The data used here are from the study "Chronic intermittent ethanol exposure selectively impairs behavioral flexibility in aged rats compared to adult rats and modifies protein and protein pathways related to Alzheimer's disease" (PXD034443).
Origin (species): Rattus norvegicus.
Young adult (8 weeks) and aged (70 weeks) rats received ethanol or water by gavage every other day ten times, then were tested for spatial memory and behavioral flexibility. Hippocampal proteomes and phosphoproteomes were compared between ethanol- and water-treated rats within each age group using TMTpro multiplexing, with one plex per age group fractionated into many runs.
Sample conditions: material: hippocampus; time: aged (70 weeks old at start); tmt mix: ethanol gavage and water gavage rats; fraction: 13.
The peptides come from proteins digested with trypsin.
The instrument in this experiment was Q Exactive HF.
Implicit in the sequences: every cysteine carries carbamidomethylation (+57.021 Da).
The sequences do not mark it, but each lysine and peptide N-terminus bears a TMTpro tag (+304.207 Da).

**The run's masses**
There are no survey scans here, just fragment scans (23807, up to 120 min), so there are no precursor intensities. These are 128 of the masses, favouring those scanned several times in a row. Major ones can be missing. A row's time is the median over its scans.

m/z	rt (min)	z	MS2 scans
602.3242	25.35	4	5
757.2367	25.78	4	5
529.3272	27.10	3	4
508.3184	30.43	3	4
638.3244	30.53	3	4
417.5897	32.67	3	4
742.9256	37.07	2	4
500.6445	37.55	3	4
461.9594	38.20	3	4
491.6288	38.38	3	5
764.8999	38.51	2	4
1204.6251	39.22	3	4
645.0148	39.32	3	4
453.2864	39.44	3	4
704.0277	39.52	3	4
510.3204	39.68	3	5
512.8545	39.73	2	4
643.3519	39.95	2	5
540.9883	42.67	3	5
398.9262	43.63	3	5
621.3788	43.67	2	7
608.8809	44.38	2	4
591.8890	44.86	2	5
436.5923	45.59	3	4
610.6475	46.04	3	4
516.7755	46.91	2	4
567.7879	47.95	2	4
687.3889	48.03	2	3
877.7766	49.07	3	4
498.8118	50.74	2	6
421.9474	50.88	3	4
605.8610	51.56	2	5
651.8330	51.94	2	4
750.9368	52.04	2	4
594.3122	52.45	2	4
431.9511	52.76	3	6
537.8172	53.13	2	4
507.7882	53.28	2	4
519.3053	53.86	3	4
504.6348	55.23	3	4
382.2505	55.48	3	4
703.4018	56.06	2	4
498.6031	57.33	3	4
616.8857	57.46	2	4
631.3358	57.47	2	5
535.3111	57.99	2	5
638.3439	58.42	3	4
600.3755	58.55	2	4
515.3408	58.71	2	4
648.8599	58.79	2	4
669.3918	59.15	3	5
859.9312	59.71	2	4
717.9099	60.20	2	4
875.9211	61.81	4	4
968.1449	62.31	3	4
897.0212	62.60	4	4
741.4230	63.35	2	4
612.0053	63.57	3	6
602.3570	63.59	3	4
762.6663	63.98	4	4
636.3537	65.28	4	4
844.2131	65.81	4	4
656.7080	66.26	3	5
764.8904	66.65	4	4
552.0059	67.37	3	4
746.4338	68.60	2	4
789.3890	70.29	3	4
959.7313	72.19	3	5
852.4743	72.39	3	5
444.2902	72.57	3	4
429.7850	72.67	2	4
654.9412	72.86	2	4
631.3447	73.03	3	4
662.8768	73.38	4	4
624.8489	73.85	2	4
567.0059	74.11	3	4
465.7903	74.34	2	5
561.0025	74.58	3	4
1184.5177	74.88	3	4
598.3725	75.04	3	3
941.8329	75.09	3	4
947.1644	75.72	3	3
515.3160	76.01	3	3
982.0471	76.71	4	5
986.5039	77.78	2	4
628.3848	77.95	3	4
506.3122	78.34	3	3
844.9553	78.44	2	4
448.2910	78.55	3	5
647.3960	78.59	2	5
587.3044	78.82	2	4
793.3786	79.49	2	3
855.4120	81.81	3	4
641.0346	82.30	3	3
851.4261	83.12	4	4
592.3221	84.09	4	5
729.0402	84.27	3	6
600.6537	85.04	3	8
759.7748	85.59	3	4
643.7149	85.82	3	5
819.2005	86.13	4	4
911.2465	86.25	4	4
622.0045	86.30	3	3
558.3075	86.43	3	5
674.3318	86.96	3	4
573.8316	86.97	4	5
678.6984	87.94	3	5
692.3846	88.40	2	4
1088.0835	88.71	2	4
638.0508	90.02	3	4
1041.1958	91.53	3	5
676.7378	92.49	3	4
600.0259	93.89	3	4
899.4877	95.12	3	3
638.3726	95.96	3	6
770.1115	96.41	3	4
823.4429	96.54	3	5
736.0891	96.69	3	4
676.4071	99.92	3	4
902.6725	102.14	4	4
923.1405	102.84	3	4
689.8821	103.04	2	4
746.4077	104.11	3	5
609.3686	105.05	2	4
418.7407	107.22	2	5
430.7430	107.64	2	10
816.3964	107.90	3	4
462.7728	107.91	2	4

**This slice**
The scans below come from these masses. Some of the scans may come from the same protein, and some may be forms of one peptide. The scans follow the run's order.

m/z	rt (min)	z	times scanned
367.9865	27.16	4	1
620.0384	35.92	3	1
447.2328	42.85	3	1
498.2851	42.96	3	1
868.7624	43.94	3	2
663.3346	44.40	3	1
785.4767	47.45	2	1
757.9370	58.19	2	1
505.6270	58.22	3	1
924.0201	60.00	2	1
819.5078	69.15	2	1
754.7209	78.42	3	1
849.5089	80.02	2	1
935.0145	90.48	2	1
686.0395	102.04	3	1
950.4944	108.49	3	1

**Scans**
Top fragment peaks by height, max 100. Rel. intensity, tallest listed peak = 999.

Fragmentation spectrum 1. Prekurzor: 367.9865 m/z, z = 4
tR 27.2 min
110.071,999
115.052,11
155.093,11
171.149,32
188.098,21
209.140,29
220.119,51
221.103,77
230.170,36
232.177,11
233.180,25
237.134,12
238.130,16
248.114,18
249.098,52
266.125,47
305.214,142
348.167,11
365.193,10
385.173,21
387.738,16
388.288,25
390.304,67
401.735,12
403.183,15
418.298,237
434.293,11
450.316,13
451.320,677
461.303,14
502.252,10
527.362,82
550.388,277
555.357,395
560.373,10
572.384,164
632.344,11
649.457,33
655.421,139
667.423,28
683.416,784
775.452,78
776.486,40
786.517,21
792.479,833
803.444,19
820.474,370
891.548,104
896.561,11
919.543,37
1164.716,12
Potential peptides:
- LHQHVVK - secure, 99%
Fragment matches:
  110.07 Imm-H
  209.14 internal-HV-CO
  237.13 internal-HV
  238.13 internal-HQ-CO
  266.13 internal-HQ
  305.21 intact tag
  365.19 internal-QHV
  390.30 a1
  401.74 b4-H2O^2+
  403.18 internal-HQH
  418.30 b1
  434.29 y1-NH3
  451.32 y1
  502.25 internal-HQHV
  527.36 a2
  550.39 y2
  555.36 b2
  649.46 y3
  655.42 a3
  683.42 b3
  786.52 y4
  792.48 a4
  803.44 b4-NH3
  820.47 b4
  891.55 a5
  919.54 b5

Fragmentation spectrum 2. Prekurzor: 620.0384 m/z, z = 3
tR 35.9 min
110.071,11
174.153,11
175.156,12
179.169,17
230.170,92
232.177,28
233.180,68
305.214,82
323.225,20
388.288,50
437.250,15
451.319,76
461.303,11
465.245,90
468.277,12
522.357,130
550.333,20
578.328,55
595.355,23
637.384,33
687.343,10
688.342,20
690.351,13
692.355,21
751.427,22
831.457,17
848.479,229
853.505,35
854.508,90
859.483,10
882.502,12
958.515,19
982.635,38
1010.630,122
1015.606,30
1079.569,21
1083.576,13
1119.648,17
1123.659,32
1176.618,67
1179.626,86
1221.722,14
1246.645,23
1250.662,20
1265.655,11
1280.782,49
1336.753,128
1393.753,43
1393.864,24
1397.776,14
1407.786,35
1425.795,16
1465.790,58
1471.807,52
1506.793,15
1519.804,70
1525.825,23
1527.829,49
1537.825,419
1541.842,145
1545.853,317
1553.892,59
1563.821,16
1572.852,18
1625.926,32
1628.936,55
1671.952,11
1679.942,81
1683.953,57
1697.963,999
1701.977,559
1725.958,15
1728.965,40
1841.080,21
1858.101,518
Potential peptides:
- CIKPNDAK - secure, 99%
Fragment matches:
  305.21 intact tag
  437.25 a1
  451.32 y1
  465.25 b1
  522.36 y2
  550.33 a2
  578.33 b2
  637.38 y3
  751.43 y4
  831.46 y5-NH3
  848.48 y5
  982.64 a3
  1010.63 b3
  1221.72 b5
  1280.78 y6
  1336.75 b6
  1393.86 y7
  1407.79 b7
  1858.10 precursor

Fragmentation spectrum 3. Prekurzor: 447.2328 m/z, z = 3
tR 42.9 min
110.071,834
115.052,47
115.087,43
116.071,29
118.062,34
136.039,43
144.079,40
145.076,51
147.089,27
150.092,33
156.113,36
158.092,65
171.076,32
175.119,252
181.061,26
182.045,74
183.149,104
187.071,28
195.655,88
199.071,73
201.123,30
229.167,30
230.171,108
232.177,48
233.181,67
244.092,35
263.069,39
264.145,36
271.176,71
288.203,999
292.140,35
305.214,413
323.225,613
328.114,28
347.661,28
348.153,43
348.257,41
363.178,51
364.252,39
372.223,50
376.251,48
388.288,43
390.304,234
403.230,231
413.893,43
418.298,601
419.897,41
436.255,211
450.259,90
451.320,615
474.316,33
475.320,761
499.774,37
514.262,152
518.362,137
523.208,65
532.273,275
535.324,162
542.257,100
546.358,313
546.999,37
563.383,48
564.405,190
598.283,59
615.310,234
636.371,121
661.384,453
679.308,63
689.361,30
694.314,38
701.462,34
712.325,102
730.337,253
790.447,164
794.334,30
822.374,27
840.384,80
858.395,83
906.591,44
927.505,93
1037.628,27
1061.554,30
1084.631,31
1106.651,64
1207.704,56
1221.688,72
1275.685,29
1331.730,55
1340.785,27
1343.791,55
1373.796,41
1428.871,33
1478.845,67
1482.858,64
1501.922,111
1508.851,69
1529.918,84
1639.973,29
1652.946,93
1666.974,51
Potential peptides:
- LGADM(+15.99)EDLR - secure, 99%
Fragment matches:
  158.09 y1-NH3
  175.12 y1
  244.09 internal-GAD
  271.18 y2-NH3
  288.20 y2
  305.21 intact tag
  390.30 a1
  403.23 y3
  418.30 b1
  475.32 b2
  514.26 y4-H2O
  518.36 a3
  532.27 y4
  546.36 b3
  615.31 y5-CH4SO
  661.38 b4
  679.31 y5
  730.34 y6-CH4SO
  794.33 y6
  858.40 y8-CH4SO

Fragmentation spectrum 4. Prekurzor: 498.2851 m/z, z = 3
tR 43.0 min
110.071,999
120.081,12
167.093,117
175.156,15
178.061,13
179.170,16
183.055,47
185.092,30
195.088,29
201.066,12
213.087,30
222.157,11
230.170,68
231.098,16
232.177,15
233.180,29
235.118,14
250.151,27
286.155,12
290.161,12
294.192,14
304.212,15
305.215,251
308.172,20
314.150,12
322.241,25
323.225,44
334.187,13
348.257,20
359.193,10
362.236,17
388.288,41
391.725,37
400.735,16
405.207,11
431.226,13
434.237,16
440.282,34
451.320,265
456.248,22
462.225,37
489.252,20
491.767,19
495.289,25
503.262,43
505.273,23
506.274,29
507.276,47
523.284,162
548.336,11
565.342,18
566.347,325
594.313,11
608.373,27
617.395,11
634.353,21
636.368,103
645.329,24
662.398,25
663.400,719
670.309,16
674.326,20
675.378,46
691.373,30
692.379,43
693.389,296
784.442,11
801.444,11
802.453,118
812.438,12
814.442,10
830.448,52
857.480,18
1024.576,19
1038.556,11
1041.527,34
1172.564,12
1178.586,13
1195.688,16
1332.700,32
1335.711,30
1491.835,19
Potential peptides:
- W(+31.99)LGHPDK - probable, 90%
Fragment matches:
  110.07 Imm-H
  167.09 internal-GH-CO
  185.09 internal-PD-CO
  195.09 internal-GH
  213.09 internal-PD
  235.12 internal-HP
  305.22 intact tag
  308.17 internal-LGH
  391.73 y4-H2O^2+
  400.74 y4^2+
  451.32 y1
  495.29 a1
  523.28 b1
  548.34 y2-H2O
  566.35 y2
  608.37 a2
  636.37 b2
  663.40 y3
  675.38 b3-H2O
  693.39 b3
  802.45 a4
  812.44 b4-H2O
  830.45 b4
  857.48 y5

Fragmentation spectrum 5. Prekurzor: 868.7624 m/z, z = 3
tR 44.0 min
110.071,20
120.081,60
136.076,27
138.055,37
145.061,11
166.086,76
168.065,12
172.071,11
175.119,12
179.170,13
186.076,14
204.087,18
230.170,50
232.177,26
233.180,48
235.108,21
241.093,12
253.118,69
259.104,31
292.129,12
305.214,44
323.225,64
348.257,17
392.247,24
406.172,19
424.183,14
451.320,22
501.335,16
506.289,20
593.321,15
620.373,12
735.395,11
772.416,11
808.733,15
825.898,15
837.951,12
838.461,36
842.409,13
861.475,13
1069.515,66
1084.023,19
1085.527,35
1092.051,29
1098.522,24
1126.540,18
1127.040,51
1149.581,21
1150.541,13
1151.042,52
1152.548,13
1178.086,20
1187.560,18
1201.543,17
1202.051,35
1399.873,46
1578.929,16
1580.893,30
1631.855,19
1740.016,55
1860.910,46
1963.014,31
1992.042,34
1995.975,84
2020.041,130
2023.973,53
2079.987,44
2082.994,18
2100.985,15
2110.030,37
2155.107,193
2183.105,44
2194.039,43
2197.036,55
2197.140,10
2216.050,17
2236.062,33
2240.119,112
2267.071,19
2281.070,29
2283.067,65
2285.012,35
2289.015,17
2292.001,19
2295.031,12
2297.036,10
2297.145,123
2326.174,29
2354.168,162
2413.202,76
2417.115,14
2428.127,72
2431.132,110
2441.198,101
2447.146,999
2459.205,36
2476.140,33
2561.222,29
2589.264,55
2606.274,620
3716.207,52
Potential peptides: no peptide assigned

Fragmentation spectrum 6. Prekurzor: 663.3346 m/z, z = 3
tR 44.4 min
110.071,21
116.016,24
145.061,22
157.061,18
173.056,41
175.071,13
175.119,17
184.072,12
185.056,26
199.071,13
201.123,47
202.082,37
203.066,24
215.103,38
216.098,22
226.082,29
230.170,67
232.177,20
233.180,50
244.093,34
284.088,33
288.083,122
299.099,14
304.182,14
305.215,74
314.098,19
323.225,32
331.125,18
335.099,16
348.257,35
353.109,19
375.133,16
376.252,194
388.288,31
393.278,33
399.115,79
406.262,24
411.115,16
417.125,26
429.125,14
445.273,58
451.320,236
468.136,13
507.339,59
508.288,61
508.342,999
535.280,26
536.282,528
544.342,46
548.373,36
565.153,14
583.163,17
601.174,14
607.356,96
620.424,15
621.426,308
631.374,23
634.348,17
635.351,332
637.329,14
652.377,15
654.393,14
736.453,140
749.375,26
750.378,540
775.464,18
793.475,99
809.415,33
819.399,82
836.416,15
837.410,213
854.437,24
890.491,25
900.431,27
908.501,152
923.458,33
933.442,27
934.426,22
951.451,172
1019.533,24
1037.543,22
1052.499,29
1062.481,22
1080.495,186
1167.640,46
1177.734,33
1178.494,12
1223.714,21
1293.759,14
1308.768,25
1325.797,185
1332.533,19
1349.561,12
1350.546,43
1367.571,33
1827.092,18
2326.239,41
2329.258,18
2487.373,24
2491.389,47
Potential peptides:
- ACVDSNEN(+0.98)GDLGK - secure, 99%
Fragment matches:
  145.06 internal-N(+0.98)G-CO
  173.06 internal-N(+0.98)G
  175.07 internal-DS-CO
  184.07 internal-SN-H2O
  185.06 internal-DS-H2O
  202.08 internal-SN
  203.07 internal-DS
  215.10 internal-VD
  216.10 internal-NE-CO
  226.08 internal-NE-H2O
  244.09 internal-NE
  288.08 internal-N(+0.98)GD
  305.22 intact tag
  331.13 internal-SNE
  348.26 a1
  375.13 internal-CVD
  376.25 b1
  417.13 internal-EN(+0.98)GD
  451.32 y1
  508.29 a2
  508.34 y2
  536.28 b2
  607.36 a3
  621.43 y3
  635.35 b3
  736.45 y4
  750.38 b4
  775.46 y5-H2O
  793.48 y5
  809.42 a5
  819.40 b5-H2O
  837.41 b5
  890.49 y6-H2O
  908.50 y6
  923.46 a6
  933.44 b6-H2O
  934.43 b6-NH3
  951.45 b6
  1019.53 y7-H2O
  1037.54 y7
  1052.50 a7
  1062.48 b7-H2O
  1080.50 b7
  1178.49 b8-NH3
  1349.56 b10-H2O
  1350.55 b10-NH3
  1367.57 b10

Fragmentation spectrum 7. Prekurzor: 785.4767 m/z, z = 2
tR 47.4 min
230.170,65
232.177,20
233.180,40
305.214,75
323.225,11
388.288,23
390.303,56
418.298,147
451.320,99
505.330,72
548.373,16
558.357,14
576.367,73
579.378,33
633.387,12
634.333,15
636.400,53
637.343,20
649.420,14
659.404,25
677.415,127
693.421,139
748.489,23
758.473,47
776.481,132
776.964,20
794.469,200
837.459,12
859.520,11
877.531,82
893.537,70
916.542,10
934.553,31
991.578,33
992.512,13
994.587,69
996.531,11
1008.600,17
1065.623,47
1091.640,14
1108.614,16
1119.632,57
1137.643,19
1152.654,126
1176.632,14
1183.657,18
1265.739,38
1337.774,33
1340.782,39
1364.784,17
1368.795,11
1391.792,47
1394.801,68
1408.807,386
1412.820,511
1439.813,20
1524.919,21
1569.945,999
Potential peptides:
- LSATVTGGQK - secure, 99%
Fragment matches:
  305.21 intact tag
  390.30 a1
  418.30 b1
  451.32 y1
  505.33 b2
  548.37 a3
  558.36 b3-H2O
  576.37 b3
  579.38 y2
  636.40 y3
  649.42 a4
  659.40 b4-H2O
  677.42 b4
  693.42 y4
  748.49 a5
  758.47 b5-H2O
  776.48 b5
  776.96 precursor-NH3^2+
  794.47 y5
  859.52 b6-H2O
  877.53 b6
  893.54 y6
  916.54 b7-H2O
  934.55 b7
  991.58 b8
  994.59 y7
  1065.62 y8
  1091.64 a9
  1119.63 b9
  1152.65 y9
  1569.95 precursor

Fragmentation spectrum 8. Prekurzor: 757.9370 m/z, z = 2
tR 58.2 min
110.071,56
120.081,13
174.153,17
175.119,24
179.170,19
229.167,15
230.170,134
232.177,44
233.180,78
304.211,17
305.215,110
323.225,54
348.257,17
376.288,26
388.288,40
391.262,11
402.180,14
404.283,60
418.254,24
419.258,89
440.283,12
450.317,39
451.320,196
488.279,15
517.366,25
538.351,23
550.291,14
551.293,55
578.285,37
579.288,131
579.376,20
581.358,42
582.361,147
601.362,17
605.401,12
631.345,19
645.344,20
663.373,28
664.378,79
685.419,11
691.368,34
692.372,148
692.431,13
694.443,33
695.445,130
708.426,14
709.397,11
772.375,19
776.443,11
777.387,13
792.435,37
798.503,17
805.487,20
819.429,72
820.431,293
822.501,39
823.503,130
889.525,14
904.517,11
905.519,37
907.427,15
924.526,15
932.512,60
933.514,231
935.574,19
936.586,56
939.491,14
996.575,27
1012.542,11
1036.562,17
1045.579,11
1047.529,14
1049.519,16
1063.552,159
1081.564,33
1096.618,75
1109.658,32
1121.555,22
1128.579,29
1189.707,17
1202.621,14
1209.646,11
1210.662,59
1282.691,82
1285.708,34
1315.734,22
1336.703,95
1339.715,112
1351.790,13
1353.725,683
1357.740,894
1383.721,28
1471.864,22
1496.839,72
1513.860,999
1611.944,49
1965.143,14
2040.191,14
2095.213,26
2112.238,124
Potential peptides:
- NCIQLMK - secure, 99%
Fragment matches:
  305.22 intact tag
  391.26 a1
  402.18 internal-CIQ
  419.26 b1
  451.32 y1
  551.29 a2
  579.29 b2
  582.36 y2
  664.38 a3
  692.37 b3
  695.45 y3
  792.44 a4
  820.43 b4
  823.50 y4
  905.52 a5
  933.51 b5
  936.59 y5
  1047.53 b6-NH3
  1096.62 y6

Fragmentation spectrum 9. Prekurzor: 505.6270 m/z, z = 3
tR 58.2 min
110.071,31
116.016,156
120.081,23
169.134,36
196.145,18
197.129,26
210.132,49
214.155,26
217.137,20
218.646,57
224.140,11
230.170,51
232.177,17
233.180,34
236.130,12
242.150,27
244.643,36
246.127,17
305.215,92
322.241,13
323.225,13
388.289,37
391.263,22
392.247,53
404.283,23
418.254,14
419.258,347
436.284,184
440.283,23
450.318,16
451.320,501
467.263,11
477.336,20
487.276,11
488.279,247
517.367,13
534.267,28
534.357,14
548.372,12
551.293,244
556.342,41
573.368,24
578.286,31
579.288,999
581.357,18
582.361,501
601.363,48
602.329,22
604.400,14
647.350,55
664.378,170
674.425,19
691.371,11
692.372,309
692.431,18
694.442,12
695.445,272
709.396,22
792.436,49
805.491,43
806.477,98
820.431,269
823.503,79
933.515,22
The same neutral mass as scan 8, at another charge and at about the same time. Recurring here: scan 8's b2, b3, b4, b5, y1, y2, y3 and y4.
Potential peptides:
- NCIQLMK - secure, 99%
Fragment matches:
  214.16 internal-IQ-CO
  242.15 internal-IQ
  305.22 intact tag
  391.26 a1
  419.26 b1
  451.32 y1
  551.29 a2
  579.29 b2
  582.36 y2
  664.38 a3
  692.37 b3
  695.45 y3
  792.44 a4
  805.49 y4-H2O
  806.48 y4-NH3
  820.43 b4
  823.50 y4
  933.52 b5

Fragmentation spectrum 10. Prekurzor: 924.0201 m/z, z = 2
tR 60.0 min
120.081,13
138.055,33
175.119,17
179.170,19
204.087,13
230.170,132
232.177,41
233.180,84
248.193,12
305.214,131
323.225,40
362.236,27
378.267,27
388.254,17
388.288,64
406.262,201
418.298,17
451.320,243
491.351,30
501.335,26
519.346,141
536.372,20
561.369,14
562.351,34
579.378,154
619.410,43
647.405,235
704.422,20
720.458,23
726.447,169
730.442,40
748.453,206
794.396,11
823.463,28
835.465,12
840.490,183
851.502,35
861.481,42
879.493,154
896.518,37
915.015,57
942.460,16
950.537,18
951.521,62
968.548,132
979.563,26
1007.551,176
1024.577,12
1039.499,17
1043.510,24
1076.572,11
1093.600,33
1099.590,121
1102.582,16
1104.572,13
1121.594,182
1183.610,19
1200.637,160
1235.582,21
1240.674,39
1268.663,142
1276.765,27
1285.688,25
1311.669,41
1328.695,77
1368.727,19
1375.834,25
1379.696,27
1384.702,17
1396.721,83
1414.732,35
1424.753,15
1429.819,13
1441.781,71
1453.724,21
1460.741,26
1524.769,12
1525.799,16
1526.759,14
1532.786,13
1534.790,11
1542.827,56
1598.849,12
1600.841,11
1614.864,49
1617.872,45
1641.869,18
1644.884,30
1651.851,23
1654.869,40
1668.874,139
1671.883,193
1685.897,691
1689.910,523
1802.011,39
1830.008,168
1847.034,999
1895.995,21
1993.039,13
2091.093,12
Potential peptides:
- TLQTMQNFQK - secure, 99%
Fragment matches:
  120.08 Imm-F
  305.21 intact tag
  378.27 a1
  406.26 b1
  451.32 y1
  491.35 a2
  501.34 b2-H2O
  519.35 b2
  561.37 y2-H2O
  562.35 y2-NH3
  579.38 y2
  619.41 a3
  647.41 b3
  720.46 a4
  726.45 y3
  730.44 b4-H2O
  748.45 b4
  823.46 y4-NH3
  840.49 y4
  851.50 a5
  861.48 b5-H2O
  879.49 b5
  915.02 precursor-H2O^2+
  951.52 y5-NH3
  968.55 y5
  979.56 a6
  1007.55 b6
  1093.60 a7
  1099.59 y6
  1104.57 b7-NH3
  1121.59 b7
  1183.61 y7-NH3
  1200.64 y7
  1240.67 a8
  1268.66 b8
  1311.67 y8-NH3
  1328.70 y8
  1368.73 a9
  1379.70 b9-NH3
  1396.72 b9
  1424.75 y9-NH3
  1441.78 y9
  1847.03 precursor

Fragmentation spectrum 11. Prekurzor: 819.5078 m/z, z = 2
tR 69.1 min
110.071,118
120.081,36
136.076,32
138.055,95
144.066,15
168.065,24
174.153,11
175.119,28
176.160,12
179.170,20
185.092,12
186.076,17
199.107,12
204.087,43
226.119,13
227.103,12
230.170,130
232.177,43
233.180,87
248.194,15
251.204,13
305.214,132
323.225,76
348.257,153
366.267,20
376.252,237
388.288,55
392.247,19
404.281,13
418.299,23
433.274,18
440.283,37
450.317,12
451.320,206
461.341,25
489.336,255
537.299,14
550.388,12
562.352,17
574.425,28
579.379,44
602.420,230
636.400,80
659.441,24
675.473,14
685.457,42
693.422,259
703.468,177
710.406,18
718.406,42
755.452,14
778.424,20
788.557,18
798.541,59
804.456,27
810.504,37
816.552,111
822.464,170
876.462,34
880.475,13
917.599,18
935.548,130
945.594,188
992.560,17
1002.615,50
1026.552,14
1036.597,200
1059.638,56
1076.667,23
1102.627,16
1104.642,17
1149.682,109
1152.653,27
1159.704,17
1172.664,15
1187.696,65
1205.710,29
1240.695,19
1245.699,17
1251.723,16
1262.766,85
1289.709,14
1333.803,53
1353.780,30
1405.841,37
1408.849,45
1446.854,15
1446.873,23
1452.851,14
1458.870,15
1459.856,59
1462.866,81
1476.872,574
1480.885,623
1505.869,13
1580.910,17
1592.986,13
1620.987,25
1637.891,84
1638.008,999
Potential peptides:
- ALLTLEGGQK - secure, 99%
Fragment matches:
  305.21 intact tag
  348.26 a1
  376.25 b1
  451.32 y1
  461.34 a2
  489.34 b2
  562.35 y2-NH3
  574.43 a3
  579.38 y2
  602.42 b3
  636.40 y3
  675.47 a4
  685.46 b4-H2O
  693.42 y4
  703.47 b4
  788.56 a5
  798.54 b5-H2O
  804.46 y5-H2O
  810.50 precursor-H2O^2+
  816.55 b5
  822.46 y5
  917.60 a6
  935.55 y6
  945.59 b6
  1002.62 b7
  1036.60 y7
  1059.64 b8
  1149.68 y8
  1159.70 a9
  1187.70 b9
  1262.77 y9
  1638.01 precursor

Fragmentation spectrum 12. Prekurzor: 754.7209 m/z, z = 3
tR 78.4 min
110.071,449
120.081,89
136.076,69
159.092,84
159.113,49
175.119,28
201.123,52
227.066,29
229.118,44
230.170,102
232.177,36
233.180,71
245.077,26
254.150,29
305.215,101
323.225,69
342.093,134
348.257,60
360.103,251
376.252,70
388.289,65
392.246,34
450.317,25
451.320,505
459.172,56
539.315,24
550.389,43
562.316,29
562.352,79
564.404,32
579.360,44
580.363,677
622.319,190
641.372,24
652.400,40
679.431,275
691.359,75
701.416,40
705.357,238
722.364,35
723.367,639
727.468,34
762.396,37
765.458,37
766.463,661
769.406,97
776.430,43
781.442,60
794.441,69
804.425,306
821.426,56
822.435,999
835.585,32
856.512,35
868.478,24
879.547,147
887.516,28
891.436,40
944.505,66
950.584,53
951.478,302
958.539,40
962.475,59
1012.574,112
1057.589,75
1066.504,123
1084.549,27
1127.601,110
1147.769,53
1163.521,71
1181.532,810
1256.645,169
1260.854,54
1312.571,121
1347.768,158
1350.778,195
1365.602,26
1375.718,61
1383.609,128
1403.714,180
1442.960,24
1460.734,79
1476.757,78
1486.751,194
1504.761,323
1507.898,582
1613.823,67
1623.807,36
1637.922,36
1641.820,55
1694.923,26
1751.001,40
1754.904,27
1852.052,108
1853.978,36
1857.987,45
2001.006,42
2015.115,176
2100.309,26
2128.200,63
Potential peptides:
- AMDTVEDDMAISVEK - secure, 99%
Fragment matches:
  201.12 internal-TV
  227.07 internal-ED-H2O
  229.12 internal-VE
  245.08 internal-ED
  305.22 intact tag
  342.09 internal-EDD-H2O
  348.26 a1
  360.10 internal-EDD
  376.25 b1
  451.32 y1
  459.17 internal-VEDD
  562.35 y2-H2O
  580.36 y2
  622.32 b3
  679.43 y3
  705.36 b4-H2O
  723.37 b4
  766.46 y4
  794.44 a5
  804.43 b5-H2O
  822.44 b5
  879.55 y5
  950.58 y6
  951.48 b6
  1066.50 b7
  1163.52 b8-H2O
  1181.53 b8
  1312.57 b9
  1365.60 b10-H2O
  1383.61 b10
  1623.81 y12-NH3
Looks chimeric with: SFIEYIK/2 at m/z 754.45, with b2 539.32, y2 564.40, b3 652.40, y3 727.47, b4 781.44, y4 856.51, b5 944.51, b6 1057.59

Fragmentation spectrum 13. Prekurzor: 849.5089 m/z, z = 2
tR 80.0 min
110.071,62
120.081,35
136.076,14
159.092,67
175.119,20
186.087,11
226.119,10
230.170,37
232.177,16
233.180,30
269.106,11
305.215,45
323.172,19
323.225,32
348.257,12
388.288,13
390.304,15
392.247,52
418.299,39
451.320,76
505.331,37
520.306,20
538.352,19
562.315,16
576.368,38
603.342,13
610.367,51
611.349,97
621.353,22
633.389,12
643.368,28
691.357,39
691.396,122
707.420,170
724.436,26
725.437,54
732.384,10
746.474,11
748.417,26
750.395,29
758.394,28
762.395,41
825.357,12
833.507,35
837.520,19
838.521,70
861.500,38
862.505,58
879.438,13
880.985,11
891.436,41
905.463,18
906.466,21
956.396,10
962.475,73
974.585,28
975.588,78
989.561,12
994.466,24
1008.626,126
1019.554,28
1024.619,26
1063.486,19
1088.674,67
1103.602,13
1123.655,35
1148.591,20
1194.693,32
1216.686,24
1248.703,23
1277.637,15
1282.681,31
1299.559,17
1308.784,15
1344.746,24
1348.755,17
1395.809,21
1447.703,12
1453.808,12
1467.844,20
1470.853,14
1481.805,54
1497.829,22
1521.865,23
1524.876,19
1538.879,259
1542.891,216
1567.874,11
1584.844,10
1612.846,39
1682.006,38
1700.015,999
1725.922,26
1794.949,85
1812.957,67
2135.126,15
Potential peptides:
- SLADGILLCK - secure, 99%
Fragment matches:
  305.22 intact tag
  392.25 b1
  451.32 y1
  505.33 b2
  576.37 b3
  611.35 y2
  691.40 b4
  724.44 y3
  748.42 b5
  833.51 a6
  837.52 y4
  861.50 b6
  974.59 b7

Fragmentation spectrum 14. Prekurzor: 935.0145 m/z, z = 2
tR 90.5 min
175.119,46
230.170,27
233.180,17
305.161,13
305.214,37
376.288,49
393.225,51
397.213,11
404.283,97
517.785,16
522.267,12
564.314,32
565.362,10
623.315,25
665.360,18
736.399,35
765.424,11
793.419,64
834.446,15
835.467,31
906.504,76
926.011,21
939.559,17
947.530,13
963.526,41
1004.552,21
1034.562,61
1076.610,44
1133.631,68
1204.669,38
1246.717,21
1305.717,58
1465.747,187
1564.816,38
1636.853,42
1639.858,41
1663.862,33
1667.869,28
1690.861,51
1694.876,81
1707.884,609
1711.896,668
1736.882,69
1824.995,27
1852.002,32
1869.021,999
Potential peptides:
- VCTQLQVLTEAFR - secure, 99%
Fragment matches:
  175.12 y1
  305.16 y2-NH3
  305.21 intact tag
  376.29 a1
  393.23 y3
  404.28 b1
  522.27 y4
  564.31 b2
  623.32 y5
  665.36 b3
  736.40 y6
  765.42 a4
  793.42 b4
  835.47 y7
  906.50 b5
  926.01 precursor-H2O^2+
  963.53 y8
  1034.56 b6
  1076.61 y9
  1133.63 b7
  1204.67 y10
  1246.72 b8
  1305.72 y11
  1465.75 y12
  1869.02 precursor

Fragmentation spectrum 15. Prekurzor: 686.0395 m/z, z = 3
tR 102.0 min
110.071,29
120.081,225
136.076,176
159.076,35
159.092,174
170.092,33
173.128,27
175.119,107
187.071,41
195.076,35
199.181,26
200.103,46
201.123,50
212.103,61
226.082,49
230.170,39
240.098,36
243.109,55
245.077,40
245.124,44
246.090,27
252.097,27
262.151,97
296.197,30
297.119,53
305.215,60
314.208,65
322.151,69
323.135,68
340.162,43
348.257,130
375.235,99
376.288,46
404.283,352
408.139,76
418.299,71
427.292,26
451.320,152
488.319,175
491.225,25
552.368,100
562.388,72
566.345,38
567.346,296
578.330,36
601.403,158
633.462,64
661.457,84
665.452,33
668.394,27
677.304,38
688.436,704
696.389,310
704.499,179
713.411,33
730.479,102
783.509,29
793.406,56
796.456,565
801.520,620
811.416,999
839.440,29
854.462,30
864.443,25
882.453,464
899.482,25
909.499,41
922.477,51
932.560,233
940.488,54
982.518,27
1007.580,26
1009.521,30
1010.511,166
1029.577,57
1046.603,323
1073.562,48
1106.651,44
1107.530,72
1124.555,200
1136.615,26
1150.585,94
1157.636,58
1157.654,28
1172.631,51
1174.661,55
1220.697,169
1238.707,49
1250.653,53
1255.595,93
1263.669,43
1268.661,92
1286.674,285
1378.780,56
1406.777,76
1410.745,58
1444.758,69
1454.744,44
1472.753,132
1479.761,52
Potential peptides:
- VYEDAQNMLSILISR - secure, 99%
Fragment matches:
  136.08 Imm-Y
  159.08 internal-DA-CO
  173.13 internal-LS-CO
  175.12 y1
  187.07 internal-DA
  200.10 internal-AQ
  201.12 internal-LS
  243.11 internal-QN
  245.08 internal-ED
  245.12 y2-NH3
  246.09 internal-NM
  262.15 y2
  296.20 internal-LSI-H2O
  305.22 intact tag
  314.21 internal-LSI
  375.24 y3
  376.29 a1
  404.28 b1
  408.14 internal-YED
  427.29 internal-LSIL
  488.32 y4
  567.35 b2
  601.40 y5
  668.39 a3
  688.44 y6
  696.39 b3
  783.51 y7-H2O
  793.41 b4-H2O
  801.52 y7
  811.42 b4
  854.46 a5
  864.44 b5-H2O
  882.45 b5
  932.56 y8
  982.52 a6
  1010.51 b6
  1029.58 y9-NH3
  1046.60 y9
  1107.53 b7-NH3
  1124.56 b7
  1157.64 y10-NH3
  1174.66 y10
  1255.60 b8
  1472.75 y13-NH3

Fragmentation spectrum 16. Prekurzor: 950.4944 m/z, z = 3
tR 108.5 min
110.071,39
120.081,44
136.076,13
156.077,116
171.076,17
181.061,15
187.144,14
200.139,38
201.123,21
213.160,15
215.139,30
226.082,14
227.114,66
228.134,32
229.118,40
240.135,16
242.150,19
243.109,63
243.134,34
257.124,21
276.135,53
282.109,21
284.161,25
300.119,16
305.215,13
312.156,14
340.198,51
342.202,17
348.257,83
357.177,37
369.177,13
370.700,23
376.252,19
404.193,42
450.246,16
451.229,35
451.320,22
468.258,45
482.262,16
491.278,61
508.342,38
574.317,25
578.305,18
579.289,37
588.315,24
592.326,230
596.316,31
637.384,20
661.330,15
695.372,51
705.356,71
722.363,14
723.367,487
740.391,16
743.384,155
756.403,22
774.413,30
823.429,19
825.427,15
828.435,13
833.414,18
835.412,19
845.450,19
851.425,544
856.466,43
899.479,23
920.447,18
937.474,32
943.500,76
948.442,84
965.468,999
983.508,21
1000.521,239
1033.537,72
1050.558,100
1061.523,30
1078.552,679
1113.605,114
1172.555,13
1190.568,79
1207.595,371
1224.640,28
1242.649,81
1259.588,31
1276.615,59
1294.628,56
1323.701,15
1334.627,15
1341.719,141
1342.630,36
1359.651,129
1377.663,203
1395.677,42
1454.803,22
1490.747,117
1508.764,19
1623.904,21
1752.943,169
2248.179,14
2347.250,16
Potential peptides: unknown

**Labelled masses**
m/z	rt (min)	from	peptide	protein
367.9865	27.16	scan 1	LHQHVVK	Pip4p2
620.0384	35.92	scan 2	CIKPNDAK	Myo1c
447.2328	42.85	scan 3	LGADM(+15.99)EDLR	Apoe
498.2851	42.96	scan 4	W(+31.99)LGHPDK	Plp1
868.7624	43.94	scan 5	no label	-
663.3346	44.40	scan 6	ACVDSNEN(+0.98)GDLGK	Tpp2
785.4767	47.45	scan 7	LSATVTGGQK	Plp1
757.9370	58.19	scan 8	NCIQLMK	Tpp2
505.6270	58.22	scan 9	NCIQLMK	Tpp2
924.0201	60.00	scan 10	TLQTMQNFQK	Chmp2b
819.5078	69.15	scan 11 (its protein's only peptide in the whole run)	ALLTLEGGQK	Fam20b (rests on one peptide)
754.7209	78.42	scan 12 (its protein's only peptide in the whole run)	AMDTVEDDMAISVEK	Fdft1 (rests on one peptide)
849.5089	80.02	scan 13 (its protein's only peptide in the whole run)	SLADGILLCK	Pls1 (rests on one peptide)
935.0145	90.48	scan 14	VCTQLQVLTEAFR	Pef1
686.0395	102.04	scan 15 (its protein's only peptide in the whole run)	VYEDAQNMLSILISR	Mtr (rests on one peptide)
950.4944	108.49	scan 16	no label	-

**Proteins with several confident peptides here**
- Scans 4 and 7: 2 peptides of Myelin proteolipid protein (Plp1, P60203). These scans cover residues 113-122 and 145-151 of its 277 residues.
- Scans 6, 8 and 9: 2 peptides of Tripeptidyl-peptidase 2 (Tpp2, Q64560). These scans cover residues 208-220 and 1217-1223 of its 1249 residues.